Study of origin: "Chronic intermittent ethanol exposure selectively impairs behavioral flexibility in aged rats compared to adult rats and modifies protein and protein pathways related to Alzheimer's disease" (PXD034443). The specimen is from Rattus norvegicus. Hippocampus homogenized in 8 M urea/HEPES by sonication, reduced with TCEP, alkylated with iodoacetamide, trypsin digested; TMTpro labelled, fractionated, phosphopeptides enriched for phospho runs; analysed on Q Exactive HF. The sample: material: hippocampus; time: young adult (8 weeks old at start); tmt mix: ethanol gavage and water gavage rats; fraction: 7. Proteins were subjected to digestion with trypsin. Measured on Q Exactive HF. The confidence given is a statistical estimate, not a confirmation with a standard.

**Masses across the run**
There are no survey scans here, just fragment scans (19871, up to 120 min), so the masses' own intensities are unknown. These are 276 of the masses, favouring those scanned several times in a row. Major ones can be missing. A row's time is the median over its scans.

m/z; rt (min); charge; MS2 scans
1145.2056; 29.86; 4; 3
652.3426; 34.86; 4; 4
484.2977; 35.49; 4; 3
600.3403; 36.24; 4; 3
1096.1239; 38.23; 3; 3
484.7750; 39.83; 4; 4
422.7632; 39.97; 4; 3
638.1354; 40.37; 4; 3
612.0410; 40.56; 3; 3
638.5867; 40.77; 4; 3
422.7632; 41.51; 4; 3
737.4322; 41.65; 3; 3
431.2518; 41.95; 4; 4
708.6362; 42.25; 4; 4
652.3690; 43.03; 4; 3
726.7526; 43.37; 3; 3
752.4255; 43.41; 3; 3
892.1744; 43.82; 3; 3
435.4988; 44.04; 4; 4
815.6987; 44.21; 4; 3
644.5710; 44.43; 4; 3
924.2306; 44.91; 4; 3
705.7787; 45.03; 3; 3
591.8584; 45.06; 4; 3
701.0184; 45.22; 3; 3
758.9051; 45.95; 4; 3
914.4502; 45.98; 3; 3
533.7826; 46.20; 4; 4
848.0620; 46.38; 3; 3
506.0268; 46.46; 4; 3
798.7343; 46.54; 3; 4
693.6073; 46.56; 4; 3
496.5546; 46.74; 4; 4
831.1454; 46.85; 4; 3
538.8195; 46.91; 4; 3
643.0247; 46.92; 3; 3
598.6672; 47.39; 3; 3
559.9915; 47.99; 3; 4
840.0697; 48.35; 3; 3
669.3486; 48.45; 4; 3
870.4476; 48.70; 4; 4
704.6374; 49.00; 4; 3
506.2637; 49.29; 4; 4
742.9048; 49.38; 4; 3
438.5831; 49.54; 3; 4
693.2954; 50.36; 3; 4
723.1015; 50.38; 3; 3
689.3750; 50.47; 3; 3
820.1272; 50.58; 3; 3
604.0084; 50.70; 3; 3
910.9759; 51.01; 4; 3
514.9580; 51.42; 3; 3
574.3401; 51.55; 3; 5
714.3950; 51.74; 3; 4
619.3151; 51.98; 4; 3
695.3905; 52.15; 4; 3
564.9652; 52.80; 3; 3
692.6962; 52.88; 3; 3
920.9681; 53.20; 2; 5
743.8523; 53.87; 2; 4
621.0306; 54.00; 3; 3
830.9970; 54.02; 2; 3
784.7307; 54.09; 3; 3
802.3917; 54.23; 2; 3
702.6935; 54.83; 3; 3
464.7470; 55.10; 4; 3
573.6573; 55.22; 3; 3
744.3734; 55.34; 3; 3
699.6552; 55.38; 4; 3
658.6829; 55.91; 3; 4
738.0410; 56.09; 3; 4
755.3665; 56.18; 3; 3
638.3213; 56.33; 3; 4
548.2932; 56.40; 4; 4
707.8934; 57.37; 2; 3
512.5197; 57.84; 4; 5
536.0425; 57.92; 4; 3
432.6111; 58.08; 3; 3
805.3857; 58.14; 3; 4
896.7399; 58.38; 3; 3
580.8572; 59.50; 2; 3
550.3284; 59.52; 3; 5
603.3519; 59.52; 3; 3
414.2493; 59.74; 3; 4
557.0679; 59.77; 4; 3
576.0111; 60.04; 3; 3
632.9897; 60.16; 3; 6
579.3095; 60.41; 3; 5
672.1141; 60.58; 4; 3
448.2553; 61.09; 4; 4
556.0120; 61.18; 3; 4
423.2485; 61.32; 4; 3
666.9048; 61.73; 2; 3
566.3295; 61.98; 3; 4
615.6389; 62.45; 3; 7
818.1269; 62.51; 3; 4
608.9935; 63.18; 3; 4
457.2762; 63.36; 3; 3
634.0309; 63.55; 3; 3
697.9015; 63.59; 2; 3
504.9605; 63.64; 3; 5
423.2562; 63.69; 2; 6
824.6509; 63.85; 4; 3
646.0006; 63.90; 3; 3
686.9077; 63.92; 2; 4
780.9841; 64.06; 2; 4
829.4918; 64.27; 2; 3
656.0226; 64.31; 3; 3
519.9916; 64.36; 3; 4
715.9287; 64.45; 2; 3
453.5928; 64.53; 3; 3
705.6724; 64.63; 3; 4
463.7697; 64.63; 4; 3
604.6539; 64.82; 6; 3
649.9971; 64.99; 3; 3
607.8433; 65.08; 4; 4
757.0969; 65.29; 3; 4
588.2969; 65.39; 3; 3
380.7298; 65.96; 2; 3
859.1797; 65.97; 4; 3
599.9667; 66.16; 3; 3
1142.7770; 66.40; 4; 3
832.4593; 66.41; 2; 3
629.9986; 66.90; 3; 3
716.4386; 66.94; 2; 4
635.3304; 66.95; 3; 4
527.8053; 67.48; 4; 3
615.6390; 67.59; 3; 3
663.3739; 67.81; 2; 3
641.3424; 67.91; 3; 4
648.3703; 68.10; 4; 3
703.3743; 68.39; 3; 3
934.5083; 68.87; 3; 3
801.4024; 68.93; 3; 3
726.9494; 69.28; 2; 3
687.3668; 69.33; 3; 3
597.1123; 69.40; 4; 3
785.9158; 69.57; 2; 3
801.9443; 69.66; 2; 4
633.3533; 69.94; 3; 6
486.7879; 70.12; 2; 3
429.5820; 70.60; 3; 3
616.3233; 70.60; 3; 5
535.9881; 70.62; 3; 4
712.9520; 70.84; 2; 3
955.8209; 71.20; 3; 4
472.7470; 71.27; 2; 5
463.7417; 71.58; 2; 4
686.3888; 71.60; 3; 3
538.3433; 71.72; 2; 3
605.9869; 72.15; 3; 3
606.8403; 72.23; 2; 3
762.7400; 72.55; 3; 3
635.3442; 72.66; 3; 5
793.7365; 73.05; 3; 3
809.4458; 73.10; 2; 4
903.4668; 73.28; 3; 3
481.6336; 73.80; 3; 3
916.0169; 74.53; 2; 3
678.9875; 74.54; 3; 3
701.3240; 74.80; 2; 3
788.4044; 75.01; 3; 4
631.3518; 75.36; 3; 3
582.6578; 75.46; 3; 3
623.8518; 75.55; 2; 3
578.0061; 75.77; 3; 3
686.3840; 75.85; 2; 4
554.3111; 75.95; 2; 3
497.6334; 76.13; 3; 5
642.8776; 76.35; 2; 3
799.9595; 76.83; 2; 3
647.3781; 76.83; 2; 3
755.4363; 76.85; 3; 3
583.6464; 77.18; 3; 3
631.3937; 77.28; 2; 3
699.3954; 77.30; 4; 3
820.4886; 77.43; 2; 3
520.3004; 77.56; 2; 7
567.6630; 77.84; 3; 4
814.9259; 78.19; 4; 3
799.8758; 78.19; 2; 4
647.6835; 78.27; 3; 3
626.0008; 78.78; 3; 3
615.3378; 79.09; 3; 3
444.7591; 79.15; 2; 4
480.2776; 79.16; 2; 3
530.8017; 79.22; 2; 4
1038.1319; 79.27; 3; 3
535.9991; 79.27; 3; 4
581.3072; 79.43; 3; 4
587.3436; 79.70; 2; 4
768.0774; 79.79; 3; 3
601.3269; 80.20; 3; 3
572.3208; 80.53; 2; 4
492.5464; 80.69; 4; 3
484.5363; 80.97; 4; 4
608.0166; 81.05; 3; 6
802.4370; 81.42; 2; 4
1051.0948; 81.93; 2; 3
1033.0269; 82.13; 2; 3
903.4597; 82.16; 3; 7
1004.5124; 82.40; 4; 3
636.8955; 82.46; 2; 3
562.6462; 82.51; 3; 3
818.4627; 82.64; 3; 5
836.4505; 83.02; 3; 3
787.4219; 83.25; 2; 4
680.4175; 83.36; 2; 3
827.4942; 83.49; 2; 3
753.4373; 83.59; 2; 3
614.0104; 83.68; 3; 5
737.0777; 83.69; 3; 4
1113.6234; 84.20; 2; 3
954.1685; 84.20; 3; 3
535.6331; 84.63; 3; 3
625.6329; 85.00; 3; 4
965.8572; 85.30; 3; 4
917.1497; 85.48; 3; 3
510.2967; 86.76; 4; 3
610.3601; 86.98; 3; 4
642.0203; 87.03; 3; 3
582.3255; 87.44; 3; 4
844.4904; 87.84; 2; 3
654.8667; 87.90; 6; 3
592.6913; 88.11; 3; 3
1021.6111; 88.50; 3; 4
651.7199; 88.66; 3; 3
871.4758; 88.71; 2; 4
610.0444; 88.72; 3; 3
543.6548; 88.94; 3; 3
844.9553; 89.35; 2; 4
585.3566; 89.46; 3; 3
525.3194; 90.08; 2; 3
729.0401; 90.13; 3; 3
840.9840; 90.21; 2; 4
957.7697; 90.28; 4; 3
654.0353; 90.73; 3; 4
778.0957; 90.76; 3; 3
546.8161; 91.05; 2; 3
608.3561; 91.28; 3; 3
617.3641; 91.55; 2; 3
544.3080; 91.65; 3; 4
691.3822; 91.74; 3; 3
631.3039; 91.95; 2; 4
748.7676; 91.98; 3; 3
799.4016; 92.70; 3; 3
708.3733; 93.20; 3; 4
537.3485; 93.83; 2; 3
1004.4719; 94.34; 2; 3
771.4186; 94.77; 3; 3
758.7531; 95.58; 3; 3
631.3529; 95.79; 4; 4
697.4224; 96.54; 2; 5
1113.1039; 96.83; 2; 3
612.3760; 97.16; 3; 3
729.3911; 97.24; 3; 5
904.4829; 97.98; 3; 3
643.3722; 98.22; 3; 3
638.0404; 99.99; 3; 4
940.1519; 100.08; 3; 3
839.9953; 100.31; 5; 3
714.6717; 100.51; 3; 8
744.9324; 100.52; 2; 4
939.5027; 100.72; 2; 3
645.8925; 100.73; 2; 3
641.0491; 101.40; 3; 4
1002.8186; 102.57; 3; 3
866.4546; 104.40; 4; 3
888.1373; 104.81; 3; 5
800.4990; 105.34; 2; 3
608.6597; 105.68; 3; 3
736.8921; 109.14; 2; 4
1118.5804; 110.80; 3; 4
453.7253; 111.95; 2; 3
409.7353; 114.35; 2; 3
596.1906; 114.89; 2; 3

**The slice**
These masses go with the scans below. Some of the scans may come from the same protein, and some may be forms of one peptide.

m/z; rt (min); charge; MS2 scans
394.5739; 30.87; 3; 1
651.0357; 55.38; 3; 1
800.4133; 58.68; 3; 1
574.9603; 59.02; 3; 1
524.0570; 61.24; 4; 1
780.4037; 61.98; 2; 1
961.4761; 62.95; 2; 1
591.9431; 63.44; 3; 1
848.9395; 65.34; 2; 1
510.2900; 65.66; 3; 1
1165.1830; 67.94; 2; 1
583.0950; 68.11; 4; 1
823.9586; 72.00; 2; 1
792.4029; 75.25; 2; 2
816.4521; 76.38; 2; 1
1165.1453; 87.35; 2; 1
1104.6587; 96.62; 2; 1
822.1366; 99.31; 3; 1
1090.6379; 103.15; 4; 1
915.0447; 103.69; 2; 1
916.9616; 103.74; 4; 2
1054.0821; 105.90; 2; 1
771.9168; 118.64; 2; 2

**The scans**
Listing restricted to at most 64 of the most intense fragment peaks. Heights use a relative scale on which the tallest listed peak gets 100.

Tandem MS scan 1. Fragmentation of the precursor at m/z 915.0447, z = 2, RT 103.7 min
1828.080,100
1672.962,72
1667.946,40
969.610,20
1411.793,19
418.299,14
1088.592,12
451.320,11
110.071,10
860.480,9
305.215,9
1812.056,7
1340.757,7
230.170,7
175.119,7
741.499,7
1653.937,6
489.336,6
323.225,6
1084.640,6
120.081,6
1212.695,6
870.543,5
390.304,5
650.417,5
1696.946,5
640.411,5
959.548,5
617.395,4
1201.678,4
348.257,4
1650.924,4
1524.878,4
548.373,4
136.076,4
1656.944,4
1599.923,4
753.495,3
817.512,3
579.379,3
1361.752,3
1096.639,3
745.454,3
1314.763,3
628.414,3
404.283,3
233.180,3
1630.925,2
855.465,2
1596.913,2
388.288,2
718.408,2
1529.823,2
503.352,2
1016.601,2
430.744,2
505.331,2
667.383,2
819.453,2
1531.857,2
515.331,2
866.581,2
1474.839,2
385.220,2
Candidate: (+304.21)-LAQQDVEILLNLR [very high]
Peak labels: 175.119 is y1, 305.215 is tag ion, 385.220 is y3-NH3, 390.304 is a1, 418.299 is b1, 489.336 is b2, 515.331 is y4, 617.395 is b3, 628.414 is y5, 741.499 is y6, 745.454 is b4, 860.480 is b5, 870.543 is y7, 959.548 is b6, 969.610 is y8, 1084.640 is y9, 1088.592 is b7, 1201.678 is b8, 1212.695 is y10, 1314.763 is b9, 1340.757 is y11, 1411.793 is y12

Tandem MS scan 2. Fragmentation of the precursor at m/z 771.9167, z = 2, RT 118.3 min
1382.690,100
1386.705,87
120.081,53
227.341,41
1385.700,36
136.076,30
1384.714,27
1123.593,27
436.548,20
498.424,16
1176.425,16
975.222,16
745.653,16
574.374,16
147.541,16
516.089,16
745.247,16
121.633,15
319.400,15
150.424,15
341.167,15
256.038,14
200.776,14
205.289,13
Candidate: none found

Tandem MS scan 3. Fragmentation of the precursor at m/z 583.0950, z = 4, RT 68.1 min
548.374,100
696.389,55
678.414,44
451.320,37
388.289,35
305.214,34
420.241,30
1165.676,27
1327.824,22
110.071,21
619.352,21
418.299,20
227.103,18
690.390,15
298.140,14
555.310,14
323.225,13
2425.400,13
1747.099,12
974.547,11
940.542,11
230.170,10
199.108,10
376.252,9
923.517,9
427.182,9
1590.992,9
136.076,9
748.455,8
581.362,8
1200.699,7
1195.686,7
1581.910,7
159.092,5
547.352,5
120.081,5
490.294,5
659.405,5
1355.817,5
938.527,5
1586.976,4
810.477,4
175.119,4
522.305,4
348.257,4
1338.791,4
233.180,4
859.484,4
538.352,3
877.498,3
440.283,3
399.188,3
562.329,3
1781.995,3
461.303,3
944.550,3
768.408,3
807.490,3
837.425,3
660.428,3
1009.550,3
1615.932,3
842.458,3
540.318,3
Candidate: (+304.21)-IYDLNK(+304.21)PEAEPK(+304.21) [very high]
Peak labels: 136.076 is immonium Y, 199.108 is int(PE-CO), 227.103 is int(PE), 298.140 is int(PEA), 305.214 is tag ion, 418.299 is b1, 427.182 is int(PEAE), 451.320 is y1, 547.352 is int(NK(+304.21)), 548.374 is y2, 581.362 is b2, 659.405 is y3-H2O, 678.414 is b6²⁺, 696.389 is b3, 748.455 is y4, 859.484 is y5-H2O, 877.498 is y5, 923.517 is b5, 974.547 is y6, 1327.824 is a6, 1338.791 is b6-NH3, 1355.817 is b6, 1581.910 is b8, 1781.995 is b10

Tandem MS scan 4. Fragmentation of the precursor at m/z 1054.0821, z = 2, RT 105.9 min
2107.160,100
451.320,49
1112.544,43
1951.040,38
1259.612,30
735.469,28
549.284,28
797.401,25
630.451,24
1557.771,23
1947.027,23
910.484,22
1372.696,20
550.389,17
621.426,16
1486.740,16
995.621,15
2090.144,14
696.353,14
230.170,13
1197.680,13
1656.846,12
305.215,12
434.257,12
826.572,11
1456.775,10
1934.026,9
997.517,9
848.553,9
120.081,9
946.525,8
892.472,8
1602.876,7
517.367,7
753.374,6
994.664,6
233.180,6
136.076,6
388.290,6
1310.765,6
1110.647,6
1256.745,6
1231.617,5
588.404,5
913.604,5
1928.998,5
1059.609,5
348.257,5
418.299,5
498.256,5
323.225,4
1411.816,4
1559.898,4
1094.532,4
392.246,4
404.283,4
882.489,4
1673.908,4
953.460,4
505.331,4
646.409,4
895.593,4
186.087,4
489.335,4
Candidate: (+304.21)-EDFTLSDFINAVK(+304.21) [very high]
Peak labels: 120.081 is immonium F, 186.087 is int(NA), 305.215 is tag ion, 434.257 is b1, 451.320 is y1, 549.284 is b2, 550.389 is y2, 621.426 is y3, 696.353 is b3, 735.469 is y4, 797.401 is b4, 848.553 is y5, 882.489 is a5, 892.472 is b5-H2O, 910.484 is b5, 995.621 is y6, 997.517 is b6, 1094.532 is b7-H2O, 1110.647 is y7, 1112.544 is b7, 1197.680 is y8, 1231.617 is a8, 1259.612 is b8, 1310.765 is y9, 1372.696 is b9, 1411.816 is y10, 1486.740 is b10, 1557.771 is b11, 1656.846 is b12, 1673.908 is y12, 2107.160 is prec

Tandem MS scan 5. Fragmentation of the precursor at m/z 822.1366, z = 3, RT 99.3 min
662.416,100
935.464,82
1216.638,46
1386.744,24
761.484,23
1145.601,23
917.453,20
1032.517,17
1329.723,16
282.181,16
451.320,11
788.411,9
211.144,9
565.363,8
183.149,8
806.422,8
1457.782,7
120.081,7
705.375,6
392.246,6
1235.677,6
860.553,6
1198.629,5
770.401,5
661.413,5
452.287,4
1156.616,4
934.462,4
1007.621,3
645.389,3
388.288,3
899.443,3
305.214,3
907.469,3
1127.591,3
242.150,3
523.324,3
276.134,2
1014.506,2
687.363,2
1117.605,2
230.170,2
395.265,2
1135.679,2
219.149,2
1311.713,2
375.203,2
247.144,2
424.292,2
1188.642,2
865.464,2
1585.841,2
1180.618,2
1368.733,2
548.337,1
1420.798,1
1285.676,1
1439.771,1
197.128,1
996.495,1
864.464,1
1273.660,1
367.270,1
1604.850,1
Candidate: (+304.21)-SPESTEPLALGAFVVPNK(+304.21) [very high]
Peak labels: 120.081 is immonium F, 183.149 is int(PL-CO), 197.128 is int(VP), 211.144 is int(PL), 219.149 is int(FV-CO), 242.150 is int(ALG), 247.144 is int(FV), 276.134 is int(GAF), 282.181 is int(PLA), 305.214 is tag ion, 375.203 is int(GAFV), 392.246 is b1, 395.265 is int(PLAL), 451.320 is y1, 452.287 is int(PLALG), 523.324 is int(PLALGA), 548.337 is y2-NH3, 565.363 is y2, 645.389 is y3-NH3, 662.416 is y3, 687.363 is b4-H2O, 705.375 is b4, 761.484 is y4, 788.411 is b5-H2O, 806.422 is b5, 860.553 is y5, 907.469 is a6, 917.453 is b6-H2O, 935.464 is b6, 1007.621 is y6, 1014.506 is b7-H2O, 1032.517 is b7, 1117.605 is a8, 1127.591 is b8-H2O, 1135.679 is y8, 1145.601 is b8, 1188.642 is a9, 1198.629 is b9-H2O, 1216.638 is b9, 1311.713 is b10-H2O, 1329.723 is b10, 1368.733 is b11-H2O, 1386.744 is b11, 1439.771 is b12-H2O, 1457.782 is b12, 1604.850 is b13

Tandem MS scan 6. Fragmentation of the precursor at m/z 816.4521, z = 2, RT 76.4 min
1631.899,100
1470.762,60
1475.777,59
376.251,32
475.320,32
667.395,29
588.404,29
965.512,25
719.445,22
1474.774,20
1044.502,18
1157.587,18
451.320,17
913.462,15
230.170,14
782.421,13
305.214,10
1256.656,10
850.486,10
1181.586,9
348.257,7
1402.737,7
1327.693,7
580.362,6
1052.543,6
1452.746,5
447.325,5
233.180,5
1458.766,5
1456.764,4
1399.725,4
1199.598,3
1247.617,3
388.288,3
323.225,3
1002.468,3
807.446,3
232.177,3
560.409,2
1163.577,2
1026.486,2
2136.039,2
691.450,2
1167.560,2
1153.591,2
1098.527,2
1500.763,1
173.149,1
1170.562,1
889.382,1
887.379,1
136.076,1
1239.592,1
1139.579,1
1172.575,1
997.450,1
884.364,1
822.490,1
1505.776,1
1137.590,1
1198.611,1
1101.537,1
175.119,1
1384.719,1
Candidate: (+304.21)-AVLMMDSEK(+304.21) [very high]
Peak labels: 305.214 is tag ion, 348.257 is a1, 376.251 is b1, 447.325 is a2, 451.320 is y1, 475.320 is b2, 560.409 is a3, 580.362 is y2, 588.404 is b3, 667.395 is y3, 691.450 is a4, 719.445 is b4, 782.421 is y4, 807.446 is prec-H2O²⁺, 822.490 is a5, 850.486 is b5, 913.462 is y5, 965.512 is b6, 1026.486 is y6-H2O, 1044.502 is y6, 1052.543 is b7, 1139.579 is y7-H2O, 1153.591 is a8, 1157.587 is y7, 1163.577 is b8-H2O, 1181.586 is b8, 1256.656 is y8, 1631.899 is prec

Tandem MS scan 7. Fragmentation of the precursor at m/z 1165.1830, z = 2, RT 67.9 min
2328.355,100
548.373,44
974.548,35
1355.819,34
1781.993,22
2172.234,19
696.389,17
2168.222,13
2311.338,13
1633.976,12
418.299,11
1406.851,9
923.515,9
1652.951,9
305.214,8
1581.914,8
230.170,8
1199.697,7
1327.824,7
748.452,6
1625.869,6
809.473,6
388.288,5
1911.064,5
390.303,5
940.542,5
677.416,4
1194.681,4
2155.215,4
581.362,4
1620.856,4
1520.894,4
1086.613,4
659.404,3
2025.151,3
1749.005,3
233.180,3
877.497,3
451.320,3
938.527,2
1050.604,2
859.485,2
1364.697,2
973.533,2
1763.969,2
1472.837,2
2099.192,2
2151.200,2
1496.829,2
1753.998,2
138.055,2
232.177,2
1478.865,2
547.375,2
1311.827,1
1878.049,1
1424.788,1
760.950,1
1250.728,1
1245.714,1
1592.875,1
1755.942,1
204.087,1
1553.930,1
Same neutral mass as scan 3, at another charge and at about the same time. Shared peaks include scan 3's b6, b8, b10, y1, y2, y4, y5 and y6.
Candidate: (+304.21)-IYDLNK(+304.21)PEAEPK(+304.21) [very high]
Peak labels: 305.214 is tag ion, 390.303 is a1, 418.299 is b1, 451.320 is y1, 548.373 is y2, 581.362 is b2, 659.404 is y3-H2O, 677.416 is y3, 696.389 is b3, 748.452 is y4, 760.950 is y8²⁺, 809.473 is b4, 859.485 is y5-H2O, 877.497 is y5, 923.515 is b5, 974.548 is y6, 1327.824 is a6, 1355.819 is b6, 1406.851 is y7, 1520.894 is y8, 1581.914 is b8, 1633.976 is y9, 1652.951 is b9, 1749.005 is y10, 1753.998 is a10, 1763.969 is b10-H2O, 1781.993 is b10

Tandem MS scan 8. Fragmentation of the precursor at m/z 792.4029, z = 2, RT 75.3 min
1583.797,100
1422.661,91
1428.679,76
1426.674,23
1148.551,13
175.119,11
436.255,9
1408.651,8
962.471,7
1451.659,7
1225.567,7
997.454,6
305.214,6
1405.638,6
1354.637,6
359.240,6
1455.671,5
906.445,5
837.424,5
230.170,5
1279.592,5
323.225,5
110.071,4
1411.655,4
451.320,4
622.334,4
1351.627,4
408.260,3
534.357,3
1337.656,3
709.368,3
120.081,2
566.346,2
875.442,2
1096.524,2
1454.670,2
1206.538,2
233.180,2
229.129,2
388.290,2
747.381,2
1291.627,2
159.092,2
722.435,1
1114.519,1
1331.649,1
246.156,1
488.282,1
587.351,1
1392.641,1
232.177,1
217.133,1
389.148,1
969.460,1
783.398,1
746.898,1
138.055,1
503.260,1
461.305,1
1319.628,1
Candidate: (+304.21)-MWSQC(+57.02)VELAR [very high]
Peak labels: 159.092 is immonium W, 175.119 is y1, 229.129 is y2-NH3, 246.156 is y2, 305.214 is tag ion, 359.240 is y3, 408.260 is a1, 436.255 is b1, 488.282 is y4, 587.351 is y5, 622.334 is b2, 709.368 is b3, 747.381 is y6, 783.398 is prec-H2O²⁺, 837.424 is b4, 875.442 is y7, 962.471 is y8, 969.460 is a5, 997.454 is b5, 1096.524 is b6, 1148.551 is y9, 1225.567 is b7, 1583.797 is prec

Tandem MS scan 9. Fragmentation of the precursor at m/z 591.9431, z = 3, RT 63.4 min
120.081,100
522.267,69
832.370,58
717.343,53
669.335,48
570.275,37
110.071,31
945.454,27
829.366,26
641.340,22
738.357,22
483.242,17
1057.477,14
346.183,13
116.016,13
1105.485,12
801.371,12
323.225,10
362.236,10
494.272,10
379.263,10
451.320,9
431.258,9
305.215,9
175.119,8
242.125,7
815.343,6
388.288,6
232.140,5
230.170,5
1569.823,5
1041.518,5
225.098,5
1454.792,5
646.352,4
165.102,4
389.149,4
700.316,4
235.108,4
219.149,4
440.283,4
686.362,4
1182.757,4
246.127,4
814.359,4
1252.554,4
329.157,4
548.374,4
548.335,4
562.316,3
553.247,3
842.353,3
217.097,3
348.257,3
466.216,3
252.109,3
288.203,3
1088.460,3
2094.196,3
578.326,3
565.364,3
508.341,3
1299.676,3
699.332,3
Candidate: (+304.21)-GC(+57.02)FC(+57.02)LDFSHNGR [very high]
Peak labels: 110.071 is immonium H, 120.081 is immonium F, 175.119 is y1, 217.097 is int(FS-H2O), 225.098 is int(SH), 232.140 is y2, 235.108 is int(FS), 242.125 is y4²⁺, 252.109 is int(HN), 305.215 is tag ion, 329.157 is y3-NH3, 346.183 is y3, 362.236 is b1, 389.149 is int(C(+57.02)LD), 466.216 is y4-NH3, 483.242 is y4, 494.272 is a2, 522.267 is b2, 553.247 is y9²⁺, 570.275 is y5, 641.340 is a3, 669.335 is b3, 699.332 is y6-H2O, 700.316 is y6-NH3, 717.343 is y6, 801.371 is a4, 814.359 is y7-H2O, 815.343 is y7-NH3, 829.366 is b4, 832.370 is y7, 945.454 is y8, 1057.477 is b6, 1088.460 is y9-NH3, 1105.485 is y9, 1252.554 is y10

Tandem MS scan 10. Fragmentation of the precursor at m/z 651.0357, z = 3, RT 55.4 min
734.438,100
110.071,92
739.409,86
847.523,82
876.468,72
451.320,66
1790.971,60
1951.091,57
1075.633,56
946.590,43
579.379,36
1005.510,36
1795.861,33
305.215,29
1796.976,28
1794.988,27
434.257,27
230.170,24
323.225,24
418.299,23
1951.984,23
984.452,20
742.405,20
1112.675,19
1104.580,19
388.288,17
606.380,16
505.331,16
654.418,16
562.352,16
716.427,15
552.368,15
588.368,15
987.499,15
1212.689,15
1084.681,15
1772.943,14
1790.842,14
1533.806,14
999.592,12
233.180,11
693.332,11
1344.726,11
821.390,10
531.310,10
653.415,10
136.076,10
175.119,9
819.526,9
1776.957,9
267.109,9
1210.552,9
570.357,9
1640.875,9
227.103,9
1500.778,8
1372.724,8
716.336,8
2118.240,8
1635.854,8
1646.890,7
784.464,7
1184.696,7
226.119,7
Candidate: (+304.21)-LSTQLVEHC(+57.02)QK(+304.21) [very high]
Peak labels: 110.071 is immonium H, 267.109 is int(EH), 305.215 is tag ion, 418.299 is b1, 451.320 is y1, 505.331 is b2, 562.352 is y2-NH3, 579.379 is y2, 588.368 is b3-H2O, 606.380 is b3, 716.427 is b4-H2O, 734.438 is b4, 739.409 is y3, 819.526 is a5, 847.523 is b5, 876.468 is y4, 946.590 is b6, 987.499 is y5-H2O, 1005.510 is y5, 1075.633 is b7, 1104.580 is y6, 1184.696 is a8, 1212.689 is b8, 1344.726 is a9, 1372.724 is b9, 1500.778 is b10, 1533.806 is y10, 1951.091 is prec

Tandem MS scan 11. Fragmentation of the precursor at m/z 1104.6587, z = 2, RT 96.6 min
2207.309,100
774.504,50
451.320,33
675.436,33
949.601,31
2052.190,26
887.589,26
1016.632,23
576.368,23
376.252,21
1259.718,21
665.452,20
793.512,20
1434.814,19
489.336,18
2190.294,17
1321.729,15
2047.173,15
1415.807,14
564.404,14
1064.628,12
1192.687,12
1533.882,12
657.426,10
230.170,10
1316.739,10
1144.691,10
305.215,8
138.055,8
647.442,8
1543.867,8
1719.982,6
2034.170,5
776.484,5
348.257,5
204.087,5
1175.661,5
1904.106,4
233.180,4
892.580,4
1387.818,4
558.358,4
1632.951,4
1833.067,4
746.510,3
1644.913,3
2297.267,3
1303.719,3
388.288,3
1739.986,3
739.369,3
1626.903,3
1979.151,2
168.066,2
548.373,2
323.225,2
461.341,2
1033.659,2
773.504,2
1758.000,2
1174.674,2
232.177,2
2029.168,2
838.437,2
Candidate: (+304.21)-ALSVVLEQDGVQTLK(+304.21) [very high]
Peak labels: 305.215 is tag ion, 348.257 is a1, 376.252 is b1, 451.320 is y1, 461.341 is a2, 489.336 is b2, 548.373 is a3, 558.358 is b3-H2O, 564.404 is y2, 576.368 is b3, 647.442 is y3-H2O, 657.426 is b4-H2O, 665.452 is y3, 675.436 is b4, 746.510 is a5, 774.504 is b5, 776.484 is y4-NH3, 793.512 is y4, 887.589 is b6, 892.580 is y5, 949.601 is y6, 1016.632 is b7, 1064.628 is y7, 1144.691 is b8, 1174.674 is y8-H2O, 1175.661 is y8-NH3, 1192.687 is y8, 1259.718 is b9, 1303.719 is y9-H2O, 1316.739 is b10, 1321.729 is y9, 1387.818 is a11, 1415.807 is b11, 1434.814 is y10, 1533.882 is y11, 1543.867 is b12, 1626.903 is b13-H2O, 1632.951 is y12, 1644.913 is b13, 1719.982 is y13, 1739.986 is b14-H2O, 1758.000 is b14, 1833.067 is y14

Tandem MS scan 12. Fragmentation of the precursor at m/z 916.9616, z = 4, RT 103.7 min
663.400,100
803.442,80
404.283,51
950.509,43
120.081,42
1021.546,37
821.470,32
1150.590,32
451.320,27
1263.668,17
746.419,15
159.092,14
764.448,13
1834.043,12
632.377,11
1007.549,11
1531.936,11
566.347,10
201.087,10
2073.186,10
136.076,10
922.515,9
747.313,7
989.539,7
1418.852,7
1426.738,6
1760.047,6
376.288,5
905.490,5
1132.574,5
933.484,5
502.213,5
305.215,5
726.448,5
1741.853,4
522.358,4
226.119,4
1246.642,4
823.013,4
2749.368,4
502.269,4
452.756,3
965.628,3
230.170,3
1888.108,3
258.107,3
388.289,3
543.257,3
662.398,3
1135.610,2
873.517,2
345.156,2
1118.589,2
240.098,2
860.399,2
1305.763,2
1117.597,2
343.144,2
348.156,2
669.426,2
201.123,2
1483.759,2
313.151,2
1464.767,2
Candidate: (+304.21)-VPMNGFAELYGSNGPQSFTVEQWGTPDK(+304.21) [very high]
Peak labels: 120.081 is immonium F, 136.076 is immonium Y, 159.092 is immonium W, 201.087 is int(AE), 201.123 is int(TV), 226.119 is int(PQ), 240.098 is int(EQ-H2O), 258.107 is int(EQ), 305.215 is tag ion, 313.151 is int(PQS), 343.144 is int(PMN), 345.156 is int(WGT), 348.156 is int(FAE), 376.288 is a1, 404.283 is b1, 451.320 is y1, 543.257 is int(VEQW), 566.347 is y2, 632.377 is b3, 663.400 is y3, 746.419 is b4, 764.448 is y4, 803.442 is b5, 821.470 is y5, 922.515 is a6, 933.484 is b6-NH3, 950.509 is b6, 989.539 is y6-H2O, 1007.549 is y6, 1021.546 is b7, 1117.597 is y7-H2O, 1118.589 is y7-NH3, 1132.574 is b8-H2O, 1135.610 is y7, 1150.590 is b8, 1246.642 is b9-NH3, 1263.668 is b9, 1426.738 is b10, 1464.767 is y10, 1483.759 is b11, 1741.853 is b14

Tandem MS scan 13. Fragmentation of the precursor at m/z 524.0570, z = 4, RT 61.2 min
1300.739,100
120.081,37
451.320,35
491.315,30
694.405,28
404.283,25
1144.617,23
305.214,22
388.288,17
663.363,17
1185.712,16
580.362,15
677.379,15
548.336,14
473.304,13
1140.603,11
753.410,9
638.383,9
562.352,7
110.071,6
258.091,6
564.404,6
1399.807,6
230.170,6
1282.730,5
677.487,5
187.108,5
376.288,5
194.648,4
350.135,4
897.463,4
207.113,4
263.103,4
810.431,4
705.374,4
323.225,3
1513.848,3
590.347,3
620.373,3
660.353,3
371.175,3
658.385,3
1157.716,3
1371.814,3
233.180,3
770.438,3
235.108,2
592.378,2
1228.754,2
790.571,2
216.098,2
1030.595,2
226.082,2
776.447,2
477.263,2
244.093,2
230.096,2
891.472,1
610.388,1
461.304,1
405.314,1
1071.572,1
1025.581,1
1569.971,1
Candidate: (+304.21)-VSFDK(+304.21)DVNEK(+304.21) [very high]
Peak labels: 120.081 is immonium F, 207.113 is int(SF-CO), 216.098 is int(NE-CO), 226.082 is int(NE-H2O), 235.108 is int(SF), 244.093 is int(NE), 263.103 is int(FD), 305.214 is tag ion, 350.135 is int(SFD), 376.288 is a1, 404.283 is b1, 451.320 is y1, 473.304 is b2-H2O, 491.315 is b2, 548.336 is int(DK(+304.21)), 562.352 is y2-H2O, 580.362 is y2, 610.388 is a3, 620.373 is b3-H2O, 638.383 is b3, 663.363 is int(DK(+304.21)D), 677.379 is y3-NH3, 694.405 is y3, 753.410 is b4, 776.447 is y4-NH3, 810.431 is int(FDK(+304.21)D), 891.472 is y5-NH3, 1157.716 is a5, 1185.712 is b5, 1282.730 is b6-H2O, 1300.739 is b6, 1371.814 is a7, 1399.807 is b7, 1513.848 is b8

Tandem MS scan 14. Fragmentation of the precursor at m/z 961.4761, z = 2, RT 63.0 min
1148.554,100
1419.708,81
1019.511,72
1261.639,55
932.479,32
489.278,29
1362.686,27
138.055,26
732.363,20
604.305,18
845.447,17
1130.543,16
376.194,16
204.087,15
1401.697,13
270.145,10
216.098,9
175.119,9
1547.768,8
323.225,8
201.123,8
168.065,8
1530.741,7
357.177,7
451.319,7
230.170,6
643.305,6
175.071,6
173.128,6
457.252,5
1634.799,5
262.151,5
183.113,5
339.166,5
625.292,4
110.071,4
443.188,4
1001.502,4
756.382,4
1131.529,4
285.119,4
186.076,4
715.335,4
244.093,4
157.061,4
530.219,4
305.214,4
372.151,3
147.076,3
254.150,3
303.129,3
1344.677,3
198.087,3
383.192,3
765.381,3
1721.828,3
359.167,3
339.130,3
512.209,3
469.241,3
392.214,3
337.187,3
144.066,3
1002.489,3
Candidate: LSSSQGTIESSLQDINSR [very high]
Peak labels: 147.076 is int(SS-CO), 157.061 is int(SS-H2O), 173.128 is a2, 175.071 is int(SS), 175.119 is y1, 183.113 is b2-H2O, 198.087 is int(SQ-H2O), 201.123 is b2, 216.098 is int(SQ), 244.093 is int(QD), 262.151 is y2, 270.145 is b3-H2O, 285.119 is int(SSQ-H2O), 303.129 is int(SSQ), 357.177 is b4-H2O, 359.167 is y3-NH3, 376.194 is y3, 489.278 is y4, 604.305 is y5, 643.305 is b7-H2O, 715.335 is y6-NH3, 732.363 is y6, 756.382 is b8-H2O, 765.381 is y14-H2O²⁺, 845.447 is y7, 932.479 is y8, 1001.502 is y9-H2O, 1002.489 is y9-NH3, 1019.511 is y9, 1130.543 is y10-H2O, 1131.529 is y10-NH3, 1148.554 is y10, 1261.639 is y11, 1344.677 is y12-H2O, 1362.686 is y12, 1401.697 is y13-H2O, 1419.708 is y13, 1530.741 is y14-NH3, 1547.768 is y14, 1634.799 is y15, 1721.828 is y16

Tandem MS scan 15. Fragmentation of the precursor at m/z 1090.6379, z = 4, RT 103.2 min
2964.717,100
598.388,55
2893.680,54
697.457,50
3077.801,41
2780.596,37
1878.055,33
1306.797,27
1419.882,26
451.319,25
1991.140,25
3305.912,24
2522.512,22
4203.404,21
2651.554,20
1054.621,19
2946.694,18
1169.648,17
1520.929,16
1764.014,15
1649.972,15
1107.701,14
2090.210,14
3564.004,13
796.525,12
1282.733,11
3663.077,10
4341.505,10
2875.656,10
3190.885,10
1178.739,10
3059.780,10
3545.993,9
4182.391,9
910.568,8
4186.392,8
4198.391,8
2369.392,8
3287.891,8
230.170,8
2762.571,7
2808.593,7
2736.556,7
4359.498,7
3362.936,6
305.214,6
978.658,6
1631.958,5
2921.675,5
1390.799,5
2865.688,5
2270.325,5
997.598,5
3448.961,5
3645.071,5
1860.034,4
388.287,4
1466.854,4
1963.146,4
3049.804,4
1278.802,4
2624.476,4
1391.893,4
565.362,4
Candidate: (+304.21)-QK(+304.21)LEAQLTENNIVK(+304.21)EELALLDGSNVVFK(+304.21) [very high]
Peak labels: 305.214 is tag ion, 451.319 is y1, 598.388 is y2, 697.457 is y3, 796.525 is y4, 910.568 is y5, 978.658 is b3, 997.598 is y6, 1054.621 is y7, 1107.701 is b4, 1169.648 is y8, 1178.739 is b5, 1278.802 is a6, 1282.733 is y9, 1306.797 is b6, 1390.799 is b16²⁺, 1391.893 is a7, 1419.882 is b7, 1466.854 is y11, 1520.929 is b8, 1631.958 is b9-H2O, 1649.972 is b9, 1764.014 is b10, 1860.034 is b11-H2O, 1878.055 is b11, 1963.146 is a12, 1991.140 is b12, 2090.210 is b13, 2270.325 is y15, 2369.392 is y16, 2522.512 is b14, 2651.554 is b15, 2762.571 is b16-H2O, 2780.596 is b16, 2865.688 is a17, 2875.656 is b17-H2O, 2893.680 is b17, 2946.694 is b18-H2O, 2964.717 is b18, 3049.804 is a19, 3059.780 is b19-H2O, 3077.801 is b19, 3190.885 is b20, 3287.891 is b21-H2O, 3305.912 is b21, 3362.936 is b22, 3545.993 is b24-H2O, 3564.004 is b24, 3645.071 is b25-H2O, 3663.077 is b25

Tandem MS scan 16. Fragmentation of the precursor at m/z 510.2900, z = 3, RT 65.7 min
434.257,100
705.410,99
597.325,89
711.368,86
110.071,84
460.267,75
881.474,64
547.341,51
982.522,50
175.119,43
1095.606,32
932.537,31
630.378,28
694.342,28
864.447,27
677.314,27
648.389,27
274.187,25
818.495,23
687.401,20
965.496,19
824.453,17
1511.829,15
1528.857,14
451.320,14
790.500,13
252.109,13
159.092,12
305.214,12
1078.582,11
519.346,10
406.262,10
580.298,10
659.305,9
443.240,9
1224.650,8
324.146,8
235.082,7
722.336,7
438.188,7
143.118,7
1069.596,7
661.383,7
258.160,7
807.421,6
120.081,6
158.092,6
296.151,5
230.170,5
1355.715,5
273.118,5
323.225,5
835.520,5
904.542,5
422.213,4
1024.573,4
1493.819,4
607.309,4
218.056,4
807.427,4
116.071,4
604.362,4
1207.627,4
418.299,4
Candidate: (+304.21)-ELTGLNHWVR [very high]
Peak labels: 110.071 is immonium H, 158.092 is y1-NH3, 159.092 is immonium W, 175.119 is y1, 252.109 is int(NH), 274.187 is y2, 296.151 is int(HW-CO), 305.214 is tag ion, 324.146 is int(HW), 406.262 is a1, 422.213 is int(GLNH), 434.257 is b1, 438.188 is int(NHW), 443.240 is y3-NH3, 460.267 is y3, 519.346 is a2, 547.341 is b2, 580.298 is y4-NH3, 597.325 is y4, 630.378 is b3-H2O, 648.389 is b3, 687.401 is b4-H2O, 694.342 is y5-NH3, 705.410 is b4, 711.368 is y5, 790.500 is a5, 807.427 is y6-NH3, 818.495 is b5, 824.453 is y6, 864.447 is y7-NH3, 881.474 is y7, 904.542 is a6, 932.537 is b6, 965.496 is y8-NH3, 982.522 is y8, 1069.596 is b7, 1078.582 is y9-NH3, 1095.606 is y9, 1528.857 is prec

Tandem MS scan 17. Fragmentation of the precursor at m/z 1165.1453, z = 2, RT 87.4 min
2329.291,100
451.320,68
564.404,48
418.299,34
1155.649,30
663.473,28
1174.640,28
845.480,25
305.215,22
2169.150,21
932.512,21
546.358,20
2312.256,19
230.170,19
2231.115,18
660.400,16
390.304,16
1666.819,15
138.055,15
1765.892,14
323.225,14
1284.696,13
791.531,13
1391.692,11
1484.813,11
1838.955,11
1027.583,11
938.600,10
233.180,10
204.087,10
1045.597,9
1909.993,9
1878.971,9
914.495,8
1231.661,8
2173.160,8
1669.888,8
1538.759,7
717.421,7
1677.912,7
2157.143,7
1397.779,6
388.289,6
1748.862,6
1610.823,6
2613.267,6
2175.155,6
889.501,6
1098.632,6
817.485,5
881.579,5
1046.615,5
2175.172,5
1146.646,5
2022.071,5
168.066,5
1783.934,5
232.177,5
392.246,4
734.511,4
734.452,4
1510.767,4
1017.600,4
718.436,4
Candidate: (+304.21)-IQNGQSLEGC(+57.02)FQVIK(+304.21) [very high]
Peak labels: 305.215 is tag ion, 390.304 is a1, 418.299 is b1, 451.320 is y1, 546.358 is b2, 564.404 is y2, 660.400 is b3, 663.473 is y3, 717.421 is b4, 791.531 is y4, 817.485 is a5, 845.480 is b5, 914.495 is b6-H2O, 932.512 is b6, 938.600 is y5, 1017.600 is a7, 1027.583 is b7-H2O, 1045.597 is b7, 1098.632 is y6, 1146.646 is a8, 1155.649 is y7, 1174.640 is b8, 1231.661 is b9, 1284.696 is y8, 1391.692 is b10, 1397.779 is y9, 1484.813 is y10, 1510.767 is a11, 1538.759 is b11, 1666.819 is b12, 1669.888 is y12, 1748.862 is b13-NH3, 1765.892 is b13, 1783.934 is y13, 1878.971 is b14, 2329.291 is prec

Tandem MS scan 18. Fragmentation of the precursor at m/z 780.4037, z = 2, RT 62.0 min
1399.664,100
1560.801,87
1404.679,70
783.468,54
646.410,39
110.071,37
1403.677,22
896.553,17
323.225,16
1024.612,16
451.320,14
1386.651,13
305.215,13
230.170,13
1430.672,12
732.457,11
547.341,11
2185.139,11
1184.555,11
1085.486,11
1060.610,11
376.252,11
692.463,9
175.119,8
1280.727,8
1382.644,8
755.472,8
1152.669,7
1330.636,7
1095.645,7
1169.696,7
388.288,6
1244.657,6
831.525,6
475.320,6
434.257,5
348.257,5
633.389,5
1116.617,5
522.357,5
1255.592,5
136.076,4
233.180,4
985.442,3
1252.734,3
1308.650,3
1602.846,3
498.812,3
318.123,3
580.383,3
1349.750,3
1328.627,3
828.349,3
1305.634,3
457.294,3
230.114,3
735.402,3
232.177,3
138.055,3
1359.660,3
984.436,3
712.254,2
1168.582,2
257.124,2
Candidate: (+304.21)-AVTGVVC(+57.02)YAC(+57.02)R [high]
Peak labels: 136.076 is immonium Y, 175.119 is y1, 305.215 is tag ion, 318.123 is y2-NH3, 348.257 is a1, 376.252 is b1, 475.320 is b2, 633.389 is b4, 712.254 is y5-NH3, 732.457 is b5, 828.349 is y6, 831.525 is b6, 984.436 is y8, 1085.486 is y9, 1184.555 is y10

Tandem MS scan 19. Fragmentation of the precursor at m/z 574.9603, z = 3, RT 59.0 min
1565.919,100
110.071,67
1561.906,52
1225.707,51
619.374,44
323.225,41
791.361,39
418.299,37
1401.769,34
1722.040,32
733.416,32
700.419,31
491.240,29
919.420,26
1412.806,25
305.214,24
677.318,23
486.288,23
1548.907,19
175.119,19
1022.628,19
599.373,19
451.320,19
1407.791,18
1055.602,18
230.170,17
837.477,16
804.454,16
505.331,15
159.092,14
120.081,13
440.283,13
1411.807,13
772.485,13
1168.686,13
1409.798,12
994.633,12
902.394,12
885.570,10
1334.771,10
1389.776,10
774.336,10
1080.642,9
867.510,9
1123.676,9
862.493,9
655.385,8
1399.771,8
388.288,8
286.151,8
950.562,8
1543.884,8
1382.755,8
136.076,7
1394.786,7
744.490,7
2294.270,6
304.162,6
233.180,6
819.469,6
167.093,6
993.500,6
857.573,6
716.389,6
Candidate: (+304.21)-LSNNAQNWGMQR [very high]
Peak labels: 159.092 is immonium W, 175.119 is y1, 286.151 is y2-NH3, 305.214 is tag ion, 418.299 is b1, 491.240 is y4, 505.331 is b2, 619.374 is b3, 677.318 is y5, 716.389 is b4-NH3, 733.416 is b4, 774.336 is y6-NH3, 791.361 is y6, 804.454 is b5, 902.394 is y7-NH3, 919.420 is y7

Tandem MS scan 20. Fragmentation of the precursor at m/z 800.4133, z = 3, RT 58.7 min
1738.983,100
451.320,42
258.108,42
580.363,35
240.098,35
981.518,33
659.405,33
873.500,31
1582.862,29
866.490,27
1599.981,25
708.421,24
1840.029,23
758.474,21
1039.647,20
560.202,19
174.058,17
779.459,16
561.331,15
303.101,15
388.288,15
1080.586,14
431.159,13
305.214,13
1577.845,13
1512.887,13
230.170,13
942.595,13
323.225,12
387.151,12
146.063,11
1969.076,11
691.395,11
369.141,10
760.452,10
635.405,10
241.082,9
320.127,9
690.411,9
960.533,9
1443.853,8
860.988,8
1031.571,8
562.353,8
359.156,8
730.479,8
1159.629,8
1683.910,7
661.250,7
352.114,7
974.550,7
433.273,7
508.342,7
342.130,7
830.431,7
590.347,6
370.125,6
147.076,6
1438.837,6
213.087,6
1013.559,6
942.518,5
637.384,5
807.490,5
Candidate: (+42.01)-MEQETPEK(+304.21)VDSAQEK(+304.21) [very high]
Peak labels: 146.063 is a1, 174.058 is b1, 240.098 is int(EQ-H2O), 258.108 is int(EQ), 303.101 is b2, 305.214 is tag ion, 359.156 is int(QET), 369.141 is int(EQE-H2O), 387.151 is int(EQE), 431.159 is b3, 451.320 is y1, 560.202 is b4, 562.353 is y2-H2O, 580.363 is y2, 659.405 is int(PEK(+304.21)), 661.250 is b5, 690.411 is y3-H2O, 691.395 is y3-NH3, 708.421 is y3, 758.474 is int(PEK(+304.21)V), 760.452 is int(TPEK(+304.21)), 779.459 is y4, 860.988 is y10-H2O²⁺, 866.490 is y5, 873.500 is int(PEK(+304.21)VD), 960.533 is int(PEK(+304.21)VDS), 981.518 is y6, 1080.586 is y7, 1512.887 is y8, 1738.983 is y10, 1840.029 is y11, 1969.076 is y12

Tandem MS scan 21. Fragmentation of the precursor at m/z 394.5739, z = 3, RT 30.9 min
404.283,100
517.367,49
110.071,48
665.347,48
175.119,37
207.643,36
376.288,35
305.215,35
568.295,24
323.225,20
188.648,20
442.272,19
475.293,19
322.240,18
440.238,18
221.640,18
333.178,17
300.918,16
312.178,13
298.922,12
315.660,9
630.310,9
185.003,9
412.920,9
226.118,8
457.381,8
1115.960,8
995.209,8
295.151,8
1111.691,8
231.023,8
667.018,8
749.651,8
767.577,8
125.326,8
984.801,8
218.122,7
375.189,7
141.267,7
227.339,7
Candidate: (+304.21)-VLPQQHR [very high]
Peak labels: 110.071 is immonium H, 175.119 is y1, 226.118 is int(PQ), 295.151 is y2-NH3, 305.215 is tag ion, 312.178 is y2, 333.178 is y5²⁺, 376.288 is a1, 404.283 is b1, 440.238 is y3, 517.367 is b2, 568.295 is y4, 665.347 is y5

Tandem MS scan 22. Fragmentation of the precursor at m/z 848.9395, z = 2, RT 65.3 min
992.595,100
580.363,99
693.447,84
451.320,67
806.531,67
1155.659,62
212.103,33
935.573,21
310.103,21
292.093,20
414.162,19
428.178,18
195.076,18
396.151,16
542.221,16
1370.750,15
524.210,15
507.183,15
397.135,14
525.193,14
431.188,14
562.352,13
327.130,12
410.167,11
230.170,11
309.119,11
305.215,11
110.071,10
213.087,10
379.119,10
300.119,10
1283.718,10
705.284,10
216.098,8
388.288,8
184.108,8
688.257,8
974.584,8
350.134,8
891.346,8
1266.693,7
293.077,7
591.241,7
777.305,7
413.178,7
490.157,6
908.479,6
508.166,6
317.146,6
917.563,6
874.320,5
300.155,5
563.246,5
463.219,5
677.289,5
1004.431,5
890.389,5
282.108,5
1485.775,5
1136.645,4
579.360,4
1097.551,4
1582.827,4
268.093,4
Candidate: NPDSQYGELIEK(+304.21) [very high]
Peak labels: 184.108 is a2, 195.076 is b2-NH3, 212.103 is b2, 213.087 is int(PD), 216.098 is int(SQ), 282.108 is int(PDS-H2O), 300.119 is int(PDS), 300.155 is int(GEL), 305.215 is tag ion, 309.119 is b3-H2O, 310.103 is b3-NH3, 327.130 is b3, 350.134 is int(YGE), 396.151 is b4-H2O, 397.135 is b4-NH3, 414.162 is b4, 428.178 is int(PDSQ), 451.320 is y1, 463.219 is int(YGEL), 524.210 is b5-H2O, 525.193 is b5-NH3, 542.221 is b5, 562.352 is y2-H2O, 580.363 is y2, 591.241 is int(PDSQY), 677.289 is a6, 688.257 is b6-NH3, 693.447 is y3, 705.284 is b6, 806.531 is y4, 874.320 is b8-NH3, 891.346 is b8, 917.563 is y5-H2O, 935.573 is y5, 974.584 is y6-H2O, 992.595 is y6, 1004.431 is b9, 1155.659 is y7, 1266.693 is y8-NH3, 1283.718 is y8, 1370.750 is y9, 1485.775 is y10, 1582.827 is y11

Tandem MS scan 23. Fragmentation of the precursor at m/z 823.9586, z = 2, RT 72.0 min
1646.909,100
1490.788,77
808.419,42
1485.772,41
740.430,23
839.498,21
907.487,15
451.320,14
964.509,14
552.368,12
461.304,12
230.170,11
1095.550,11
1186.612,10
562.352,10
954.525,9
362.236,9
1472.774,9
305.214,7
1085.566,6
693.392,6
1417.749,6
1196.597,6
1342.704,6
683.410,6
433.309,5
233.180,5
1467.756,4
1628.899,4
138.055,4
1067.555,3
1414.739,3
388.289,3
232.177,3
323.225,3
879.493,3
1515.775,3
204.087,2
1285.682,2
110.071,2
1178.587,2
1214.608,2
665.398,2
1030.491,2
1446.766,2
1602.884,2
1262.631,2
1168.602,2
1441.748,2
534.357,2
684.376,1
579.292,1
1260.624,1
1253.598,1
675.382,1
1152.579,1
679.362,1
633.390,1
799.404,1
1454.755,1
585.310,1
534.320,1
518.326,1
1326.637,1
Candidate: (+304.21)-GVTMDVGMTK(+304.21) [very high]
Peak labels: 305.214 is tag ion, 362.236 is b1, 433.309 is a2, 451.320 is y1, 461.304 is b2, 534.357 is a3, 552.368 is y2, 562.352 is b3, 665.398 is y3-H2O, 675.382 is b4-H2O, 683.410 is y3, 693.392 is b4, 740.430 is y4, 808.419 is b5, 839.498 is y5, 879.493 is a6, 907.487 is b6, 954.525 is y6, 964.509 is b7, 1067.555 is y7-H2O, 1085.566 is y7, 1095.550 is b8, 1168.602 is y8-H2O, 1178.587 is b9-H2O, 1186.612 is y8, 1196.597 is b9, 1285.682 is y9, 1646.909 is prec

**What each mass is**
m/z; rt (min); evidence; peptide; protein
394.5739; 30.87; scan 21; (+304.21)-VLPQQHR; Nedd4
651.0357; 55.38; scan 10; (+304.21)-LSTQLVEHC(+57.02)QK(+304.21); Dmd
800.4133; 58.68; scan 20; (+42.01)-MEQETPEK(+304.21)VDSAQEK(+304.21); Ahi1
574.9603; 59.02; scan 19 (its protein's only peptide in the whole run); (+304.21)-LSNNAQNWGMQR; Papss1 (rests on one peptide)
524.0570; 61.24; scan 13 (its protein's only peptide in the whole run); (+304.21)-VSFDK(+304.21)DVNEK(+304.21); Stat1 (rests on one peptide)
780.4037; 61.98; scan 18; (+304.21)-AVTGVVC(+57.02)YAC(+57.02)R; Tbk1
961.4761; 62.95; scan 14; LSSSQGTIESSLQDINSR; Tbk1
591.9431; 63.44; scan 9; (+304.21)-GC(+57.02)FC(+57.02)LDFSHNGR; Ahi1
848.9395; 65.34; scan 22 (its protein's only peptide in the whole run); NPDSQYGELIEK(+304.21); Cmpk1 (rests on one peptide)
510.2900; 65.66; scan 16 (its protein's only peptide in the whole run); (+304.21)-ELTGLNHWVR; Traf7 (rests on one peptide)
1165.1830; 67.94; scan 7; (+304.21)-IYDLNK(+304.21)PEAEPK(+304.21); Strap
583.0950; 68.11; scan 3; (+304.21)-IYDLNK(+304.21)PEAEPK(+304.21); Strap
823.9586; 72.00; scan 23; (+304.21)-GVTMDVGMTK(+304.21); Hbs1l
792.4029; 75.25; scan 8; (+304.21)-MWSQC(+57.02)VELAR; Uba6
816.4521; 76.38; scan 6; (+304.21)-AVLMMDSEK(+304.21); Nedd4
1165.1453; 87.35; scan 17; (+304.21)-IQNGQSLEGC(+57.02)FQVIK(+304.21); Uba6
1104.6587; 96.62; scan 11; (+304.21)-ALSVVLEQDGVQTLK(+304.21); Hbs1l
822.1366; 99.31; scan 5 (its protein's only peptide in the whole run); (+304.21)-SPESTEPLALGAFVVPNK(+304.21); Exog (rests on one peptide)
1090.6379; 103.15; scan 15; (+304.21)-QK(+304.21)LEAQLTENNIVK(+304.21)EELALLDGSNVVFK(+304.21); Pfdn6
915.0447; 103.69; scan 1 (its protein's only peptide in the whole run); (+304.21)-LAQQDVEILLNLR; Rint1 (rests on one peptide)
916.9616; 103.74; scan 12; (+304.21)-VPMNGFAELYGSNGPQSFTVEQWGTPDK(+304.21); Nedd4
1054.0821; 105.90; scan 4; (+304.21)-EDFTLSDFINAVK(+304.21); Uba6
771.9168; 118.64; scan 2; unlabelled; -

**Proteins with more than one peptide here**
- Scans 4, 8 and 17: 3 peptides of Ubiquitin-like modifier activating enzyme 6 (Uba6, A0ABK0LTY5). These scans cover residues 937-951, 959-968 and 1228-1240 of its 1317 residues.
- Scans 6, 12 and 21: 3 peptides of E3 ubiquitin-protein ligase NEDD4 (Nedd4, Q62940). These scans cover residues 136-142, 798-806 and 820-847 of its 887 residues.
- Scans 9 and 20: 2 peptides of Jouberin (Ahi1, Q6DTM3). These scans cover residues 1-15 and 462-473 of its 1047 residues.
- Scans 11 and 23: 2 peptides of HBS1-like protein (Hbs1l, Q6AXM7). These scans cover residues 111-125 and 318-327 of its 679 residues.
- Scans 14 and 18: 2 peptides of Serine/threonine-protein kinase TBK1 (Tbk1, D4A7D3). These scans cover residues 417-427 and 508-525 of its 729 residues.